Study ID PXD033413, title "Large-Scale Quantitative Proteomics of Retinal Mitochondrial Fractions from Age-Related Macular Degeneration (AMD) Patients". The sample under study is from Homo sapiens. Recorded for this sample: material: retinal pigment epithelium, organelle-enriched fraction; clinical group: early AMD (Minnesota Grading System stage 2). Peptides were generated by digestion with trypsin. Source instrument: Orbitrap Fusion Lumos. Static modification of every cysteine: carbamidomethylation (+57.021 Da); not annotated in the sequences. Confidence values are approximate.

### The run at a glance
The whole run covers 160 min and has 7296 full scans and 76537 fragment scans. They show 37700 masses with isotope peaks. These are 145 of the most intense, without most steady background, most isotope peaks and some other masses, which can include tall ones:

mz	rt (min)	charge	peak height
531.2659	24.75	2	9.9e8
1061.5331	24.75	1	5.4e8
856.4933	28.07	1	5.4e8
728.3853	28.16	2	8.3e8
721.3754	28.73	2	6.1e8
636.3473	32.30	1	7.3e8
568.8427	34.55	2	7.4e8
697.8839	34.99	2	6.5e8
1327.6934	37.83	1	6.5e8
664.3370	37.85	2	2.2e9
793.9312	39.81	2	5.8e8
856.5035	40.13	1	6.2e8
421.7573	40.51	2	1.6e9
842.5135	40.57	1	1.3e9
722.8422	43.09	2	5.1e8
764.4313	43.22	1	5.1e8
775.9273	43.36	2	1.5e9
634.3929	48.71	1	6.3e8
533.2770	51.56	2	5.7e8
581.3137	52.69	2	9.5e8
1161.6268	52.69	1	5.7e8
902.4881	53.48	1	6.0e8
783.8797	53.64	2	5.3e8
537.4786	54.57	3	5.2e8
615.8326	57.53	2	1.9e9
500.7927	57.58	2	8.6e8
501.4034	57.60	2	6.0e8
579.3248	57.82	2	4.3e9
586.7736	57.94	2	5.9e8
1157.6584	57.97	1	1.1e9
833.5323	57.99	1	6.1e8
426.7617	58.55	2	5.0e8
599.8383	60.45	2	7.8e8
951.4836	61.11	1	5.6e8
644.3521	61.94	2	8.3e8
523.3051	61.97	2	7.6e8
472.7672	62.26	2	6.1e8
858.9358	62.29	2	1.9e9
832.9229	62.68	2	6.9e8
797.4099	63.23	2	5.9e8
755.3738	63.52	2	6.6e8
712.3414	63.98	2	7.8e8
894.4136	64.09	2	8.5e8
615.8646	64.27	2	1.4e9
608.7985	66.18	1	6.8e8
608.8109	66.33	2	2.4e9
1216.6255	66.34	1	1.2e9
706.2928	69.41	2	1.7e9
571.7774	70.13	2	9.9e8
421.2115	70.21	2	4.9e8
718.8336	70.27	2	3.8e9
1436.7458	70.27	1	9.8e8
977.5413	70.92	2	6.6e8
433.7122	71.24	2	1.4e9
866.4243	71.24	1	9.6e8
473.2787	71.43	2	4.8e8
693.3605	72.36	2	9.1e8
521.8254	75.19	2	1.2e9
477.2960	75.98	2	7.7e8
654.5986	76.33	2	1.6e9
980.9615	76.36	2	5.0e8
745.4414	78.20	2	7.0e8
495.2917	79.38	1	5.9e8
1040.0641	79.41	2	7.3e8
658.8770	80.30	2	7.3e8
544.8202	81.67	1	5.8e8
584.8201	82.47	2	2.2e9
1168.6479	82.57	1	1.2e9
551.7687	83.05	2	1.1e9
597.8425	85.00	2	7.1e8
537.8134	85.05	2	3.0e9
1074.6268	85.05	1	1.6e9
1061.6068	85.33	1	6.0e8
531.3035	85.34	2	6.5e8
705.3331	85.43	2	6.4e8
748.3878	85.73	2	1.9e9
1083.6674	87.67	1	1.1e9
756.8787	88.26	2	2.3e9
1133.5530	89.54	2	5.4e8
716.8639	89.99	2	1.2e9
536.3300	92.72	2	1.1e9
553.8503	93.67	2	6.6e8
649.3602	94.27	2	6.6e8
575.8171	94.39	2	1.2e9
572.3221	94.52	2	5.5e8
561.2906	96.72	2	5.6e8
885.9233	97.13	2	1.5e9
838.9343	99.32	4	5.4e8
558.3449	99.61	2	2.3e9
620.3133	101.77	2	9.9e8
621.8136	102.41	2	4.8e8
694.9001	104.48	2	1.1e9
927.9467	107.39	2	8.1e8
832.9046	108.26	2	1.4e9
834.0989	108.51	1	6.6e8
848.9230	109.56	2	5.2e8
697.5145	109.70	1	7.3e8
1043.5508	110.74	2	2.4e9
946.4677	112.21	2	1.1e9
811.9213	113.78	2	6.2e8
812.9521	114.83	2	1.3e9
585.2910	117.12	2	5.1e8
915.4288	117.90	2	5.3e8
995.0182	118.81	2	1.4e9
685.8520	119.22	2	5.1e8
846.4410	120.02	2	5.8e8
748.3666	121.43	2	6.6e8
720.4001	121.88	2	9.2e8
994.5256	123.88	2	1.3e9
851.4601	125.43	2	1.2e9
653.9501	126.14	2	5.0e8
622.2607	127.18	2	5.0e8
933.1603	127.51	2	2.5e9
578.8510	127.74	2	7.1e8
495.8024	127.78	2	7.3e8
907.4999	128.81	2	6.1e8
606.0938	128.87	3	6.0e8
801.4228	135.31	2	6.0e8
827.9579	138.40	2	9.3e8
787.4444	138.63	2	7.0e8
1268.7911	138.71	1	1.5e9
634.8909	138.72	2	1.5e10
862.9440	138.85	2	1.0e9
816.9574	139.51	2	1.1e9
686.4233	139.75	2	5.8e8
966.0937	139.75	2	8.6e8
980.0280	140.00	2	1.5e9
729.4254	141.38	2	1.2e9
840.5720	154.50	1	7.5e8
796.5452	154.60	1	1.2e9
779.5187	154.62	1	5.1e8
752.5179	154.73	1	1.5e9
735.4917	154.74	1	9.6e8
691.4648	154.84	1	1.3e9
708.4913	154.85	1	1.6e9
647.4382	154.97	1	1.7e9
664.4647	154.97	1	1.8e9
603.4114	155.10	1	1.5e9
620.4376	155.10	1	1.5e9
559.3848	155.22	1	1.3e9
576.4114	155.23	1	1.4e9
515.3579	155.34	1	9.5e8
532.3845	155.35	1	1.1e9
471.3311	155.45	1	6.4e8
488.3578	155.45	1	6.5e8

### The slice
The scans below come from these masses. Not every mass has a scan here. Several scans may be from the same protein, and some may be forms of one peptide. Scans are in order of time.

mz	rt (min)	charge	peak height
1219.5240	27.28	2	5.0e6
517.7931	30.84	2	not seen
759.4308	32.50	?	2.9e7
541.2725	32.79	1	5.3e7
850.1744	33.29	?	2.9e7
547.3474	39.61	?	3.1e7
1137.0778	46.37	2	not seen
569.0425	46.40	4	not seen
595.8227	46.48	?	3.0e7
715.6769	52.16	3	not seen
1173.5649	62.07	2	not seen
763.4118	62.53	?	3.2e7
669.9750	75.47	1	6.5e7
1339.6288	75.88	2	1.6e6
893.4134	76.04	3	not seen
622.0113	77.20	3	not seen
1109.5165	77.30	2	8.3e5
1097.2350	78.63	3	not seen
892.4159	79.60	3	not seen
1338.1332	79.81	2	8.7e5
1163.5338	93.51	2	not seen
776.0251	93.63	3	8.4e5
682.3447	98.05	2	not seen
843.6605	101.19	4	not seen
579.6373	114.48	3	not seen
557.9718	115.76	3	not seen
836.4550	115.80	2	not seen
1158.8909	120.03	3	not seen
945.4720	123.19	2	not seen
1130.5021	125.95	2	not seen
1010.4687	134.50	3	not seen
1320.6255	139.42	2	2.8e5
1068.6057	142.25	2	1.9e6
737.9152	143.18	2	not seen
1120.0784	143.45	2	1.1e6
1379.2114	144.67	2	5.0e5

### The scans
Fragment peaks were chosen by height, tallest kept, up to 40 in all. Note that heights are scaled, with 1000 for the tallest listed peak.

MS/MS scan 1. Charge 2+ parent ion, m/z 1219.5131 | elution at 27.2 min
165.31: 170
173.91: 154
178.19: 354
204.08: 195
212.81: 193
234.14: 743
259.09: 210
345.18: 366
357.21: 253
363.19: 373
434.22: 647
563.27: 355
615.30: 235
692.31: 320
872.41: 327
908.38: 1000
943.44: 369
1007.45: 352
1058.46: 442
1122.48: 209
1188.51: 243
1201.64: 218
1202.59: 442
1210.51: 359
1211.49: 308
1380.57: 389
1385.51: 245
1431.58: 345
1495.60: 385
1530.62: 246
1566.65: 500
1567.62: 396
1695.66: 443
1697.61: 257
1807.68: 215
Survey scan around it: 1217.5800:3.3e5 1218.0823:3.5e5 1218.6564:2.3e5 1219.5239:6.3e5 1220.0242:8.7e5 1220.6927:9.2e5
Putative IDs:
1) KVEEEQEADEEDVSEEEAESK - high
Ion assignments: y8 = 908.38, y2 = 234.14, y4 = 434.22, y14 = 1566.65, y15 = 1695.66, b9 = 1058.46, y12 = 1380.57, y13 = 1495.60, y3 = 363.19, b8 = 943.44, y3-H2O = 345.18, precursor-H2O²⁺ = 1210.51, y5 = 563.27, y9 = 1007.45, b12 = 1431.58, b7 = 872.41, y6 = 692.31, b3 = 357.21, b13 = 1530.62, b5 = 615.30, int(EE) = 259.09, y10 = 1122.48

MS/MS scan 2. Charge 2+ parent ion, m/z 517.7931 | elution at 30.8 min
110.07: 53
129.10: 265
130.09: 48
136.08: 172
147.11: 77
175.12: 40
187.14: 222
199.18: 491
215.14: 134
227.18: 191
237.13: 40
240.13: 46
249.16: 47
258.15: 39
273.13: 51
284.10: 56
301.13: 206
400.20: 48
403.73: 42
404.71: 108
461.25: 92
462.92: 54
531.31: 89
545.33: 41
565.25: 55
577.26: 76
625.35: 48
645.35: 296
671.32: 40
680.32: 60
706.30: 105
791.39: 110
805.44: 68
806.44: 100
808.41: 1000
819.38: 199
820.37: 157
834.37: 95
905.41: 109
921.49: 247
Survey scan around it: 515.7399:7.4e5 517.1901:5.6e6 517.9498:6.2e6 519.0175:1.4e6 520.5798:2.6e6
Putative IDs:
1) ILYNMRPK - high
Ion assignments: y6 = 808.41, a2 = 199.18, y5 = 645.35, y1-H2O = 129.10, y7 = 921.49, b2 = 227.18, imm Y = 136.08, y6-NH3 = 791.39, y6²⁺ = 404.71, y7²⁺ = 461.25, y4 = 531.31, y1 = 147.11, int(YNMR) = 565.25, y1-NH3 = 130.09

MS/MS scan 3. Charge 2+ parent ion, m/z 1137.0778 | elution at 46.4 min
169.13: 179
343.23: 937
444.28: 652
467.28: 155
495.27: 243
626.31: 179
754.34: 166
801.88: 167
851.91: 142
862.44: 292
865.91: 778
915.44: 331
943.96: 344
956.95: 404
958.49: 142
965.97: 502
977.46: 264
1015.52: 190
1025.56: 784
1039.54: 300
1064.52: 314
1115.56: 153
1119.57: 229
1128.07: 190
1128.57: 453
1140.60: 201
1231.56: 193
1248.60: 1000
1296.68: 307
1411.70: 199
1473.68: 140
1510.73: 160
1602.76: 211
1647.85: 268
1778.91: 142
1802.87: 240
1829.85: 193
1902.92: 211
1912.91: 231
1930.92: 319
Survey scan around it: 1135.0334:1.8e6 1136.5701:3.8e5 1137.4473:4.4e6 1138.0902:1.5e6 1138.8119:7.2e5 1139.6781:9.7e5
Putative IDs:
1) LMLHMHVDRDPQEQVTPVK - high
Ion assignments: b10 = 1248.60, y3 = 343.23, y9 = 1025.56, b14²⁺ = 865.91, y4 = 444.28, b16²⁺ = 965.97, precursor-NH3²⁺ = 1128.57, b16-H2O²⁺ = 956.95, b15²⁺ = 915.44, b16 = 1930.92, y11 = 1296.68, b7 = 862.44, y14 = 1647.85, b8 = 977.46, b4 = 495.27, b16-H2O = 1912.91, a16 = 1902.92, b13 = 1602.76, y10 = 1140.60, y12 = 1411.70, b15 = 1829.85, b10-NH3 = 1231.56, precursor-H2O²⁺ = 1128.07, b5 = 626.31, b13²⁺ = 801.88, a4 = 467.28, b9-H2O = 1115.56, y15 = 1778.91, y16²⁺ = 958.49, b12 = 1473.68

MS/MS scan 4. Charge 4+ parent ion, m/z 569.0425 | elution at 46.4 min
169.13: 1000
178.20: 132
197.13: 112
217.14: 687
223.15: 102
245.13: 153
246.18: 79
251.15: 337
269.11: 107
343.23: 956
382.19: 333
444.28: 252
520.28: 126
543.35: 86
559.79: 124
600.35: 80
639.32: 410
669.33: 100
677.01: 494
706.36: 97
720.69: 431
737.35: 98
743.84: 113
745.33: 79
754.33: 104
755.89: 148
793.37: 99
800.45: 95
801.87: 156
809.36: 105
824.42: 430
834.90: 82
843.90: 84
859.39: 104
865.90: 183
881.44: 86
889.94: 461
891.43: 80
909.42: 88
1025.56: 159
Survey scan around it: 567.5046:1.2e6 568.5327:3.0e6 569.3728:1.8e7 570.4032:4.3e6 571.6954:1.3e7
Same neutral mass as scan 3, at another charge and at about the same time. Recurring here: scan 3's b13²⁺, b14²⁺, y3, y4 and y9.
Putative IDs:
1) LMLHMHVDRDPQEQVTPVK - high
Ion assignments: int(PV-CO) = 169.13, y3 = 343.23, a2 = 217.14, y17³⁺ = 677.01, y15²⁺ = 889.94, y18³⁺ = 720.69, y14²⁺ = 824.42, y16³⁺ = 639.32, int(LH) = 251.15, b6²⁺ = 382.19, y4 = 444.28, b14²⁺ = 865.90, y9 = 1025.56, b13²⁺ = 801.87, b2 = 245.13, y13²⁺ = 755.89, int(PV) = 197.13, int(HM) = 269.11, int(LH-CO) = 223.15, b13-NH3²⁺ = 793.37, b12²⁺ = 737.35, y12²⁺ = 706.36, y7 = 800.45, y15-NH3²⁺ = 881.44, y5 = 543.35, y2 = 246.18

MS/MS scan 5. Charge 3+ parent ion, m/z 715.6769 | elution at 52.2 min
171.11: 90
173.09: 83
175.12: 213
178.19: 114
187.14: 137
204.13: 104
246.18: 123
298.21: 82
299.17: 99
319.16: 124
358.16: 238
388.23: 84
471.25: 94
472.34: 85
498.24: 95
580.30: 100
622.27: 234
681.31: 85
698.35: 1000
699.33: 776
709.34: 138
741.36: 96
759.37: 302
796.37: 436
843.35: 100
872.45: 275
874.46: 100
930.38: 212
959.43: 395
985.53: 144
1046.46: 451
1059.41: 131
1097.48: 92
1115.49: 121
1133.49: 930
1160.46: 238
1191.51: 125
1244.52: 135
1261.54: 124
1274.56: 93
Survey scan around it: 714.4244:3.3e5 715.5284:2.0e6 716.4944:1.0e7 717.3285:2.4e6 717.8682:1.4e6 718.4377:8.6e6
Putative IDs:
1) RPEFQTLLTESESEHGER - fairly high
Ion assignments: b6 = 759.37, b7 = 872.45, y10 = 1160.46, y1 = 175.12, y8 = 930.38, b8 = 985.53, y9 = 1059.41, y7 = 843.35, b6-H2O = 741.36, y4 = 498.24

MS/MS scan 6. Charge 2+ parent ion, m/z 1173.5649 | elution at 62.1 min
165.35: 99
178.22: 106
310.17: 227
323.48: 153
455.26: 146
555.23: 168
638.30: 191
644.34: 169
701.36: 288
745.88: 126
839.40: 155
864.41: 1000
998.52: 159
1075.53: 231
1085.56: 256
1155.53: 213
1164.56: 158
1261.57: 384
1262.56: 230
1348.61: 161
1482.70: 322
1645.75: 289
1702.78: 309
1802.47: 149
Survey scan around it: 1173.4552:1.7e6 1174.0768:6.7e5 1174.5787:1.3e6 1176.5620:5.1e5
Putative IDs:
1) KAEAMLGPSLSPGQDPEGGVDYK - fairly high
Ion assignments: y8 = 864.41, y12 = 1261.57, b15 = 1482.70, y17 = 1702.78, y16 = 1645.75, b7 = 701.36, b11 = 1085.56, y2 = 310.17, b6 = 644.34, y13 = 1348.61, b10 = 998.52, precursor-H2O²⁺ = 1164.56

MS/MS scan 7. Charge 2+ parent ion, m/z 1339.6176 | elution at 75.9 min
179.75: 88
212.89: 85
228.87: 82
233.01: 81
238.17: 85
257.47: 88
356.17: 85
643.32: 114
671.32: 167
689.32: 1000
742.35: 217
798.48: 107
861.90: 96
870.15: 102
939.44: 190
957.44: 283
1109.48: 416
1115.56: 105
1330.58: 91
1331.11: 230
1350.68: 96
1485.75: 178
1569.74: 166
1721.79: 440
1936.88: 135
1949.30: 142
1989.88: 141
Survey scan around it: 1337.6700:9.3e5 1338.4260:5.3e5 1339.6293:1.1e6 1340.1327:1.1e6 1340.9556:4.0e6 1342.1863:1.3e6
Putative IDs:
1) VGETFHASQPSLTVDGFTDPSNSER - low
Ion assignments: y6 = 689.32, y16 = 1721.79, y10 = 1109.48, b9 = 957.44, precursor-NH3²⁺ = 1331.11, b7 = 742.35, b9-H2O = 939.44, b6 = 671.32, b15 = 1569.74, y19-H2O = 1989.88, y18 = 1936.88, a6 = 643.32, int(FHA) = 356.17

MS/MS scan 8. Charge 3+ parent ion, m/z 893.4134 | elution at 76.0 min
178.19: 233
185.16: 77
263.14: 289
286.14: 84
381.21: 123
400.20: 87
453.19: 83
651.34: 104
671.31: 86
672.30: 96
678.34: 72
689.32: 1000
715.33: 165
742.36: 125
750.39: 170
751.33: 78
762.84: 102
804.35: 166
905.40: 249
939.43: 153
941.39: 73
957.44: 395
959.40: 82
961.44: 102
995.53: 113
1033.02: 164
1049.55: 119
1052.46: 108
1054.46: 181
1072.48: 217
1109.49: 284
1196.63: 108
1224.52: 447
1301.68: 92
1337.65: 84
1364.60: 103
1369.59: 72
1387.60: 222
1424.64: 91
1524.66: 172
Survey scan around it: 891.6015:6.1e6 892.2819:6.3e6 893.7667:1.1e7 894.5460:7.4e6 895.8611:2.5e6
Putative IDs:
1) VGETFHASQPSLTVDGFTDPSNSER - high
Ion assignments: y6 = 689.32, y11 = 1224.52, b9 = 957.44, y10 = 1109.49, y8 = 905.40, y7 = 804.35, b9-H2O = 939.43, b7 = 742.36, y9 = 1052.46, y13 = 1424.64, b6 = 671.31, b3 = 286.14, b13-H2O = 1337.65, b13²⁺ = 678.34

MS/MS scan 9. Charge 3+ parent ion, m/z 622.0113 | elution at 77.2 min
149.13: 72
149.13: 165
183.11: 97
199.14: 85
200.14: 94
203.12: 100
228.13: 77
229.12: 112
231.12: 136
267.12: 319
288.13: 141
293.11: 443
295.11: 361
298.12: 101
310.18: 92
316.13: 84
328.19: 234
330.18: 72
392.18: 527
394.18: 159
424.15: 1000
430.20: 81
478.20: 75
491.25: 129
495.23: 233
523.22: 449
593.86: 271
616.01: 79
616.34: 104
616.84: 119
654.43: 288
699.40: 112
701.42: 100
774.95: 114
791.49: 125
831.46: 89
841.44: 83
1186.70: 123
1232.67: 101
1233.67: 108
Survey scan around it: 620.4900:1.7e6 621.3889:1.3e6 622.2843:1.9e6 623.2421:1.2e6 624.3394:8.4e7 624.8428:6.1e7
Putative IDs:
1) EWFSKPANLHGVILPR - fairly high
Ion assignments: y6 = 654.43, y11²⁺ = 593.86, a2 = 288.13, y7 = 791.49, y11 = 1186.70, y14²⁺ = 774.95, precursor-NH3³⁺ = 616.34, b2-H2O = 298.12, y13²⁺ = 701.42, b2 = 316.13, precursor-H2O³⁺ = 616.01

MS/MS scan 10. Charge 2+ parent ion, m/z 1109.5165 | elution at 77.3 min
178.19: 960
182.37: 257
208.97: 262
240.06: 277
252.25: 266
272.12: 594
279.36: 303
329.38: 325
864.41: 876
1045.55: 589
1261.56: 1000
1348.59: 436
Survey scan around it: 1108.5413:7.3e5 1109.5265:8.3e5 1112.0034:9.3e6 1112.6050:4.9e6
Against scan 6, this peptide measures about 128.10 Da lighter. The peaks in common include scan 6's y8, y12 and y13.
Putative IDs:
1) AEAMLGPSLSPGQDPEGGVDYK - low
Ion assignments: y12 = 1261.56, y8 = 864.41, b3 = 272.12, y13 = 1348.59

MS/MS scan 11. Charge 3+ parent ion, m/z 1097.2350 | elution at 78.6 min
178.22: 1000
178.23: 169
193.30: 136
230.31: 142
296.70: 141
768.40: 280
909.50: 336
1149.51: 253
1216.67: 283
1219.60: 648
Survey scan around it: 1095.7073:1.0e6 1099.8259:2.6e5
Putative IDs:
1) KHISPAFQPPLPPTDGSTVVPAGPEPPPQSSR at M+1 - low
Ion assignments: y12 = 1219.60, b8 = 909.50, b11 = 1216.67, y7 = 768.40

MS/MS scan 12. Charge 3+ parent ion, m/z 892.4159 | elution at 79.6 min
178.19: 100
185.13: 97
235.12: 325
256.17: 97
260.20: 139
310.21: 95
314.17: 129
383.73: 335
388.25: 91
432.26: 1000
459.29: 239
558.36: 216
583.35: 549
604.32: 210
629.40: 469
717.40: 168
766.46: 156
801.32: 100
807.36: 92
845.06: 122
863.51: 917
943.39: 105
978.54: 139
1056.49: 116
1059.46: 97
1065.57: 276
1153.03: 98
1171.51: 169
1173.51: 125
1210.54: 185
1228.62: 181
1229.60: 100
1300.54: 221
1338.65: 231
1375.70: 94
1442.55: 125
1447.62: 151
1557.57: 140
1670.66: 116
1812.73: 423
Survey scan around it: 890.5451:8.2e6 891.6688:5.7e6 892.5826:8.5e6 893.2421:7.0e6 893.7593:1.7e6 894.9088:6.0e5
Putative IDs:
1) AALDCSTSHLDEFYSDPHAVAGALK - high
Ion assignments: y9²⁺ = 432.26, y9 = 863.51, y7 = 629.40, b16 = 1812.73, y8²⁺ = 383.73, int(PH) = 235.12, y11 = 1065.57, y5 = 459.29, b12 = 1300.54, y6 = 558.36, y22²⁺ = 1210.54, y12 = 1228.62, b11 = 1171.51, y8 = 766.46, b13 = 1447.62, y10 = 978.54, y2 = 260.20, y23³⁺ = 845.06, b9 = 943.39, y21²⁺ = 1153.03, b3 = 256.17, int(AL) = 185.13, y13 = 1375.70, y22³⁺ = 807.36, y4 = 388.25

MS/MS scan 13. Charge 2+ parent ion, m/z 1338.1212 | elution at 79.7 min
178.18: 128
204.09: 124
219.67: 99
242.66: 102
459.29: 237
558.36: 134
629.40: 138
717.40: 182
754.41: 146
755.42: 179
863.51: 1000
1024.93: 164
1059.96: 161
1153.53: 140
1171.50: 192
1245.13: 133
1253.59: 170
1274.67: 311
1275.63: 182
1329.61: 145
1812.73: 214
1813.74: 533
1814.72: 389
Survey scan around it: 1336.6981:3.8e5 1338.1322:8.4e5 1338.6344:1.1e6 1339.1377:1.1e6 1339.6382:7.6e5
The same neutral mass as scan 12, in a different charge state and at about the same time. Shared peaks include that scan's b11, b16, y5, y6, y7 and y9.
Putative IDs:
1) AALDCSTSHLDEFYSDPHAVAGALK - low
Ion assignments: y9 = 863.51, y5 = 459.29, b16 = 1812.73, b11 = 1171.50, precursor-NH3²⁺ = 1329.61, y7 = 629.40, y6 = 558.36

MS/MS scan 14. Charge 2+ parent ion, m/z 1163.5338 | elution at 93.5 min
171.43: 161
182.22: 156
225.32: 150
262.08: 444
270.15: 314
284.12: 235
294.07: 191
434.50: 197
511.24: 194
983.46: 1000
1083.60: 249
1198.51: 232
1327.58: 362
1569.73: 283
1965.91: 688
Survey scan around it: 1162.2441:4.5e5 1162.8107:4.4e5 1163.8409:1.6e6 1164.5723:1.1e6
Putative IDs:
1) TCVPADINKEEEFVEEFNR - low
Ion assignments: y16²⁺ = 983.46, y16 = 1965.91, b2 = 262.08, y10 = 1327.58, y12 = 1569.73, b5-H2O = 511.24

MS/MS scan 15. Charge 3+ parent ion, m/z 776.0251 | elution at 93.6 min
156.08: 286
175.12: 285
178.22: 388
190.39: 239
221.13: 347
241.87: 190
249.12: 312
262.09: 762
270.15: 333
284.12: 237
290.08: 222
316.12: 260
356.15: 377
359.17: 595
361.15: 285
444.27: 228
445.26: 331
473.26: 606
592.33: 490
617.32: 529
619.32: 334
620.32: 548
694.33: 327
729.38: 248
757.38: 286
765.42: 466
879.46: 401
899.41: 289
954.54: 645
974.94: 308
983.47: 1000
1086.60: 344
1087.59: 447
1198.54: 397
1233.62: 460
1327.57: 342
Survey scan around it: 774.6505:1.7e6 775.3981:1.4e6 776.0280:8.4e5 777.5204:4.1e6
Putative IDs:
1) TCVPADINKEEEFVEEFNR - fairly high
Ion assignments: y16²⁺ = 983.47, b2 = 262.09, y9 = 1198.54, y10 = 1327.57, y16-NH3²⁺ = 974.94, y14²⁺ = 899.41, y1 = 175.12, b3 = 361.15, int(PAD) = 284.12

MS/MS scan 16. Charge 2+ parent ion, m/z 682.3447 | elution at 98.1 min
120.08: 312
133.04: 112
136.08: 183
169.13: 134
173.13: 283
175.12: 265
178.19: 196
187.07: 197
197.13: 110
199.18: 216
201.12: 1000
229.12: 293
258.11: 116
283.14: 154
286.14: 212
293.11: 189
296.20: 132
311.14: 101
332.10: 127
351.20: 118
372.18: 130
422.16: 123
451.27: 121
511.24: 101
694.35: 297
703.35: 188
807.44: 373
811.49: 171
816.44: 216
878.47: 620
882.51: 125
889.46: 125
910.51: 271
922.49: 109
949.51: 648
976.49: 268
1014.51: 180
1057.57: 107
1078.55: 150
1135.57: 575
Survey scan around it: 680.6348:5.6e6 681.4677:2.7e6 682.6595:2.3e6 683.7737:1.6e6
Putative IDs:
1) DLGEAALNEYLR - high
Ion assignments: a2 = 201.12, y8 = 949.51, y7 = 878.47, y10 = 1135.57, y6 = 807.44, y5 = 694.35, b2 = 229.12, y1 = 175.12, b3 = 286.14, int(GE) = 187.07, int(EY) = 293.11, imm Y = 136.08, y9 = 1078.55, y3 = 451.27, int(GEA) = 258.11

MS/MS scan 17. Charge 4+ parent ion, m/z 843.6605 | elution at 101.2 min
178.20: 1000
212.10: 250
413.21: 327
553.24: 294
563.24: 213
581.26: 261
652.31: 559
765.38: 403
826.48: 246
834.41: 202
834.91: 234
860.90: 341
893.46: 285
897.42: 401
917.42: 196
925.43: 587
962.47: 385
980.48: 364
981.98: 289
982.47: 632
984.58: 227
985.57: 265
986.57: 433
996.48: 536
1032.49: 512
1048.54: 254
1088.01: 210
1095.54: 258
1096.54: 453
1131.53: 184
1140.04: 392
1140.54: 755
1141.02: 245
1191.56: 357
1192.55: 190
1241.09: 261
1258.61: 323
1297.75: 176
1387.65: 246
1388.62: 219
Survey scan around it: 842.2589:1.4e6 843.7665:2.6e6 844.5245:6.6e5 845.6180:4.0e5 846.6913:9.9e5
Putative IDs:
1) SEHQAVLQSLSQTIECLQQGGHEEGLVHEK - high
Ion assignments: y20²⁺ iso1 = 1140.54, y16²⁺ = 925.43, b6 = 652.31, y18²⁺ = 1032.49, y19²⁺ = 1096.54, b7 = 765.38, b24³⁺ = 897.42, y20²⁺ = 1140.04, b9-H2O = 962.47, b9 = 980.48, y11 = 1191.56, y15²⁺ = 860.90, y3 = 413.21, b5 = 553.24, y17²⁺ = 981.98, b8 = 893.46, y29³⁺ = 1095.54, y19-NH3²⁺ = 1088.01, y20-NH3²⁺ = 1131.53

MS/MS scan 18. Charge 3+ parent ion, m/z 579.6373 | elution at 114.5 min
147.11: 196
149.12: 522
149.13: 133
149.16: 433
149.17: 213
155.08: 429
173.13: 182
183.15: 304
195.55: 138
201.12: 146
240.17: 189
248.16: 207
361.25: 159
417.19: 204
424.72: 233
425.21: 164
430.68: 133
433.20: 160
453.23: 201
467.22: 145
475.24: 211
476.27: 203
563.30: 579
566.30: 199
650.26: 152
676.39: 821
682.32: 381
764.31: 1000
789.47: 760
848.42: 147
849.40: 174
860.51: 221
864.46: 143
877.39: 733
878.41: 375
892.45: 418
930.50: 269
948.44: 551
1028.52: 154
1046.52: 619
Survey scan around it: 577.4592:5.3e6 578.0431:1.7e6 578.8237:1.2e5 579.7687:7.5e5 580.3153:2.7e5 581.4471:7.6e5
Putative IDs:
1) N[Ammonia-loss]GGLGHMNIALLSDLTK - low
2) NGGLGHMN[Ammonia-loss]IALLSDLTK - very low
These differ only in where the modification sits.
Ion assignments (first sequence): b8 = 764.31, y6 = 676.39, y7 = 789.47, b9 = 877.39, y5 = 563.30, b10 = 948.44, y8 = 860.51, y2 = 248.16, y4 = 476.27, y1 = 147.11, int(LS-CO) = 173.13, a9 = 849.40, y3 = 361.25, b7 = 650.26, int(LS) = 201.12, b9-NH3²⁺ = 430.68

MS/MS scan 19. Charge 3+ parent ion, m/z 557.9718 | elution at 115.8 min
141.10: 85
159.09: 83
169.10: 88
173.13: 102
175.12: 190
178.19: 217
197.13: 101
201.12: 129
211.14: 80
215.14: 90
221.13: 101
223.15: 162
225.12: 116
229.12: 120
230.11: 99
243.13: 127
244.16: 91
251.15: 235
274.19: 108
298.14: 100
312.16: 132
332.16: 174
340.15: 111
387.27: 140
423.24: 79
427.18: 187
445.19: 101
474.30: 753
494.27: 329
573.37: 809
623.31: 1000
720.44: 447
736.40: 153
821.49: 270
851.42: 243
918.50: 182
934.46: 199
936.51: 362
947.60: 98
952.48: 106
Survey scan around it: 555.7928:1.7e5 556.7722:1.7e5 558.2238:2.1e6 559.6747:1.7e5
Putative IDs:
1) HITAAEIDTFVSLVR - high
Ion assignments: b6 = 623.31, y5 = 573.37, y4 = 474.30, y6 = 720.44, y8 = 936.51, b5 = 494.27, y7 = 821.49, b8 = 851.42, b2 = 251.15, b9-H2O = 934.46, y1 = 175.12, y8-H2O = 918.50, a2 = 223.15, b7 = 736.40, y3 = 387.27, int(SL) = 201.12, int(EI) = 243.13, int(ID) = 229.12, int(EI-H2O) = 225.12, y2 = 274.19, b9 = 952.48, int(SL-CO) = 173.13, int(IT-H2O) = 197.13, int(IT) = 215.14, b4 = 423.24

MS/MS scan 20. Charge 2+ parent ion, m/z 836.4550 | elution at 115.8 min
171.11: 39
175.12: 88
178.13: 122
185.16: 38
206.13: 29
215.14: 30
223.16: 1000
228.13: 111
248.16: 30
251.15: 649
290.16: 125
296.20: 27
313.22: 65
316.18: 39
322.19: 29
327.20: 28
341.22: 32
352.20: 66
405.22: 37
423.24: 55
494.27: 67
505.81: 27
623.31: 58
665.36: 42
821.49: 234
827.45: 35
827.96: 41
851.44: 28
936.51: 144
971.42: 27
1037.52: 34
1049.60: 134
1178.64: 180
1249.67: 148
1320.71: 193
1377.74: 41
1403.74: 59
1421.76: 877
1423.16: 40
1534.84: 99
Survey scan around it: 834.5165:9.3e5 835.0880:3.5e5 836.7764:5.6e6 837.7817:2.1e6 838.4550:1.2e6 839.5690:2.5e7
The same neutral mass as scan 19, at another charge and at about the same time. Recurring here: scan 19's b2, b4, b5, b6, y1, y7 and y8.
Putative IDs:
1) HITAAEIDTFVSLVR - high
Ion assignments: a2 = 223.16, y13 = 1421.76, b2 = 251.15, y7 = 821.49, y12 = 1320.71, y10 = 1178.64, y11 = 1249.67, y8 = 936.51, y9 = 1049.60, y14 = 1534.84, y1 = 175.12, b5 = 494.27, b3 = 352.20, y13-H2O = 1403.74, b6 = 623.31, b4 = 423.24, precursor-H2O²⁺ iso1 = 827.96, b4-H2O = 405.22, precursor-H2O²⁺ = 827.45, int(IT) = 215.14

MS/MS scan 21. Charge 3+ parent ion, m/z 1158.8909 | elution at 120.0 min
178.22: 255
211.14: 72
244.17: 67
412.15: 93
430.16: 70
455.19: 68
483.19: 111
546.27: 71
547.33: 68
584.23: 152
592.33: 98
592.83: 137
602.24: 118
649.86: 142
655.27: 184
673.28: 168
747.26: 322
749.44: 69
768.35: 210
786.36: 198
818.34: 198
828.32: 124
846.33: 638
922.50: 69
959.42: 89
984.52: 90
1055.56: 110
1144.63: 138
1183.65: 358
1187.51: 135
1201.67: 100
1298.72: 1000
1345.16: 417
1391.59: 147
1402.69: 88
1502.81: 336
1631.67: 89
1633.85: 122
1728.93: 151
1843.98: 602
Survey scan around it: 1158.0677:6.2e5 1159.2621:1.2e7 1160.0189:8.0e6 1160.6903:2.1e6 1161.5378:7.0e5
Putative IDs:
1) ATEGGGEALPSGSECEVPLMGFPGPGLQSPLHAKP - fairly high
Ion assignments: y13 = 1298.72, y18 = 1843.98, y26²⁺ = 1345.16, y12-H2O = 1183.65, y15 = 1502.81, b9-H2O = 768.35, b9 = 786.36, b8-H2O = 655.27, b8 = 673.28, b7-H2O = 584.23, y17-H2O = 1728.93, y13²⁺ = 649.86, y11 = 1144.63, y12-H2O²⁺ iso1 = 592.83, y16 = 1633.85, b7 = 602.24, y12 = 1201.67, y12-H2O²⁺ = 592.33, b17 = 1631.67, int(LP) = 211.14, int(PLMGF) = 546.27, y7 = 749.44, y18²⁺ = 922.50, b6-H2O = 455.19, int(PLHAK) = 547.33, y2 = 244.17

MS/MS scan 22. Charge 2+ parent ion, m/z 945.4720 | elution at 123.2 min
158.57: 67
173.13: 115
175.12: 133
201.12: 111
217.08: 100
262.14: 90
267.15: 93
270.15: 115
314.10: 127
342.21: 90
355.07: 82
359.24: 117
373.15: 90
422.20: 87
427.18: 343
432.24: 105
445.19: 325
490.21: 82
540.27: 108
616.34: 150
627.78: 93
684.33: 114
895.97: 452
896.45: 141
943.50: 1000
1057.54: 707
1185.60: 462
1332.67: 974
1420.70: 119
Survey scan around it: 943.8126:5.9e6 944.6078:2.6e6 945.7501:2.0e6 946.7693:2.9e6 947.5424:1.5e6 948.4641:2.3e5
Putative IDs:
1) IDDTIFQNPMVQEAIR - high
Ion assignments: y8 = 943.50, y11 = 1332.67, y9 = 1057.54, y10 = 1185.60, b4-H2O = 427.18, b4 = 445.19, y5 = 616.34, y1 = 175.12, y3 = 359.24, a2 = 201.12, b5-H2O = 540.27, int(DT) = 217.08, y3-NH3 = 342.21

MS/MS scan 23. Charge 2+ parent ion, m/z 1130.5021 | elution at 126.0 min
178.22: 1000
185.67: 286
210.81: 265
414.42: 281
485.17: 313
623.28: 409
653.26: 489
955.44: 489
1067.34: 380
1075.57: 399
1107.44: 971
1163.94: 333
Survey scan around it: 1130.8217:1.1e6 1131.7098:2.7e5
Putative IDs:
1) DPSQNINWVVPEGGGGPAYN[Deamidated]GM - low
Ion assignments: y12 = 1107.44, b8 = 955.44, y6 = 653.26, y4 = 485.17

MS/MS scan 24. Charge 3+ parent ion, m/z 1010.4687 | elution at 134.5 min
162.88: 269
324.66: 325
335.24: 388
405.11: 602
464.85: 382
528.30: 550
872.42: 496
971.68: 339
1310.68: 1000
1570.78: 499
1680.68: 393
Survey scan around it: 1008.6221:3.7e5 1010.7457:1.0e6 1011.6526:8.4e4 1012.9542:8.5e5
Putative IDs:
1) CDEAQVLQVWDDPYPEVLSQEPFHK - low
Ion assignments: y11 = 1310.68, b3 = 405.11, y4 = 528.30, y13 = 1570.78, y7 = 872.42

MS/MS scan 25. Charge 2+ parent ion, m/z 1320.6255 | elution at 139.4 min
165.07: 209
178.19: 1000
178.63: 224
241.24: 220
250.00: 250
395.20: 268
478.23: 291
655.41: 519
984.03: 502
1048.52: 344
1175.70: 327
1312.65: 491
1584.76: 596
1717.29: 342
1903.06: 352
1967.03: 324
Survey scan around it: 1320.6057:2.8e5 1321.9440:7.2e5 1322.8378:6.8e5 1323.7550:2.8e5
Putative IDs: unassigned

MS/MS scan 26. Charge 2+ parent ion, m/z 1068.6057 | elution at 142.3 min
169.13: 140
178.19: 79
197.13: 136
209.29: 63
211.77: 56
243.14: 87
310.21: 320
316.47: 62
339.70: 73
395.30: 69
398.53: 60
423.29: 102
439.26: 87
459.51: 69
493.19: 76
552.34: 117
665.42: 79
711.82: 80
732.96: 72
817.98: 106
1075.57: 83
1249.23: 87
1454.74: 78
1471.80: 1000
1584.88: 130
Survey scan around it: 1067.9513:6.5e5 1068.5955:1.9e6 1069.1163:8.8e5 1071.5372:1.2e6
Putative IDs:
1) LEPVLLPGEIVVNEVNFVR - fairly high
Ion assignments: y13 = 1471.80, int(PVL) = 310.21, int(PV-CO) = 169.13, int(PV) = 197.13, y14 = 1584.88, b5 = 552.34, b4 = 439.26, b2 = 243.14, b6 = 665.42

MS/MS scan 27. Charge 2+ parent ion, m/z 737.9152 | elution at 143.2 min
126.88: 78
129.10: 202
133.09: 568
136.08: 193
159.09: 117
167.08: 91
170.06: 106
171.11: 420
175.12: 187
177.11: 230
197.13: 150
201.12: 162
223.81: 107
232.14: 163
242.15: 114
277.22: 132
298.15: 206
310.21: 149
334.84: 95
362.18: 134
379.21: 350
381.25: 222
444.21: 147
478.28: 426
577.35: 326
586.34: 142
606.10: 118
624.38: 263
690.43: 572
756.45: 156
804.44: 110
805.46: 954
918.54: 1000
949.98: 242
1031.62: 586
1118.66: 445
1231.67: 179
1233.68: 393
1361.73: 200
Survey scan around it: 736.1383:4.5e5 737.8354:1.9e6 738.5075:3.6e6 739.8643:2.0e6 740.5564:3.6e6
Putative IDs: none found

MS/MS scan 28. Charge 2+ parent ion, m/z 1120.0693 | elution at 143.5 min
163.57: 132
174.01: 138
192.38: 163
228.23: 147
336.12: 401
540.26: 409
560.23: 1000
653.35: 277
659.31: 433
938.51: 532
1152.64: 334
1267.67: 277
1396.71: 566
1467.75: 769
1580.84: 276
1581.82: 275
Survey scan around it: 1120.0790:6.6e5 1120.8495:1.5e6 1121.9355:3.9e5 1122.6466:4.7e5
Putative IDs:
1) [Gln->pyro-Glu]-QIGYDVLAEDTITALLHNNR - fairly high
Ion assignments: b5 = 560.23, y13 = 1467.75, y12 = 1396.71, y8 = 938.51, b6 = 659.31, y4 = 540.26, int(GYD) = 336.12, y10 = 1152.64, y11 = 1267.67, y5 = 653.35, y14 = 1580.84

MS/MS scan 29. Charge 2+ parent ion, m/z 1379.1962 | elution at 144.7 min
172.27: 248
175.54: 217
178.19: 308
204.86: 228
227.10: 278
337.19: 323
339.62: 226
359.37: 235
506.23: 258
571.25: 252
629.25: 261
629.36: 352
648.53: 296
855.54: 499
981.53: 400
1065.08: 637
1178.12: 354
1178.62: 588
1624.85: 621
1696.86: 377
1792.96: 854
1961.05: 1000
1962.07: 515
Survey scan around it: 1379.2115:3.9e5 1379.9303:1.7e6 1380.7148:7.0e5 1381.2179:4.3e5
Putative IDs:
1) AAMEPEPAPAPAPEEWLDILGNGLLR - fairly high
Ion assignments: y18 = 1961.05, y16 = 1792.96, y20²⁺ = 1065.08, y14 = 1624.85, y22²⁺ iso1 = 1178.62, y8 = 855.54, y22²⁺ = 1178.12, y6 = 629.36, int(PAPA) = 337.19, int(EP) = 227.10, b6 = 629.25

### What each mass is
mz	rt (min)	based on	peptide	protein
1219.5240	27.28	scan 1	KVEEEQEADEEDVSEEEAESK	TMX1
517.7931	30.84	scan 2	ILYNMRPK	ITPR1
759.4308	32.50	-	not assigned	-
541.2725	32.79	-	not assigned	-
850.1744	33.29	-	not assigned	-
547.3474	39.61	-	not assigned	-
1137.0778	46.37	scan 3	LMLHMHVDRDPQEQVTPVK	ITPR1
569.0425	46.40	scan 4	LMLHMHVDRDPQEQVTPVK	ITPR1
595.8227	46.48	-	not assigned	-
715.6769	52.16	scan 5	RPEFQTLLTESESEHGER	EPM2AIP1
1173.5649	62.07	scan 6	KAEAMLGPSLSPGQDPEGGVDYK	CSF1R
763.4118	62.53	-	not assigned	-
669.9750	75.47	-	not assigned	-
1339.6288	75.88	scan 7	VGETFHASQPSLTVDGFTDPSNSER (uncertain)	SMAD2, if the peptide is right
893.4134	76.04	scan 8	VGETFHASQPSLTVDGFTDPSNSER	SMAD2
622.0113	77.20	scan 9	EWFSKPANLHGVILPR	MTMR10
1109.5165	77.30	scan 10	AEAMLGPSLSPGQDPEGGVDYK (uncertain)	CSF1R, if the peptide is right
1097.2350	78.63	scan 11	KHISPAFQPPLPPTDGSTVVPAGPEPPPQSSR at M+1 (uncertain)	ARHGAP17, if the peptide is right
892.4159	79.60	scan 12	AALDCSTSHLDEFYSDPHAVAGALK	ARHGAP17
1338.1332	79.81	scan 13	AALDCSTSHLDEFYSDPHAVAGALK (uncertain)	ARHGAP17, if the peptide is right
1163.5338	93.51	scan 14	TCVPADINKEEEFVEEFNR (uncertain)	XIAP, if the peptide is right
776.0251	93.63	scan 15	TCVPADINKEEEFVEEFNR	XIAP
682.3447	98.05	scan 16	DLGEAALNEYLR	ALDH1L1
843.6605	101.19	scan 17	SEHQAVLQSLSQTIECLQQGGHEEGLVHEK	KLC4
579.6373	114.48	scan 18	N[Ammonia-loss]GGLGHMNIALLSDLTK (only a guess)	PRDX3, if the peptide is right
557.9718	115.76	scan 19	HITAAEIDTFVSLVR	ITPR1
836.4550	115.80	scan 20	HITAAEIDTFVSLVR	ITPR1
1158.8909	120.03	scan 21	ATEGGGEALPSGSECEVPLMGFPGPGLQSPLHAKP	VASN
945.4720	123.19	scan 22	IDDTIFQNPMVQEAIR	XIAP
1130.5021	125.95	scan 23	DPSQNINWVVPEGGGGPAYN[Deamidated]GM (uncertain)	ETFDH, if the peptide is right
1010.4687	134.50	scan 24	CDEAQVLQVWDDPYPEVLSQEPFHK (uncertain)	CSF1R, if the peptide is right
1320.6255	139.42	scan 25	not assigned	-
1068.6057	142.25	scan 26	LEPVLLPGEIVVNEVNFVR	MTMR10
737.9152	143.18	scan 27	not assigned	-
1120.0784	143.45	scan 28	[Gln->pyro-Glu]-QIGYDVLAEDTITALLHNNR	ITPR1
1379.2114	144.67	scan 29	AAMEPEPAPAPAPEEWLDILGNGLLR	FKBP8

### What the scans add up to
- Scans 2, 3, 4, 19, 20 and 28: 4 peptides of Inositol 1,4,5-trisphosphate-gated calcium channel ITPR1 (ITPR1, Q14643). These scans cover residues 584-603, 609-623, 785-803 and 2120-2127 of its 2758 residues.
- Scans 9 and 26: 2 peptides of Myotubularin-related protein 10 (MTMR10, Q9NXD2). These scans cover residues 34-52 and 633-648 of its 777 residues.
- Scans 15 and 22: 2 peptides of E3 ubiquitin-protein ligase XIAP (XIAP, P98170). These scans cover residues 11-29 and 366-381 of its 497 residues. Scan 14 may belong here too.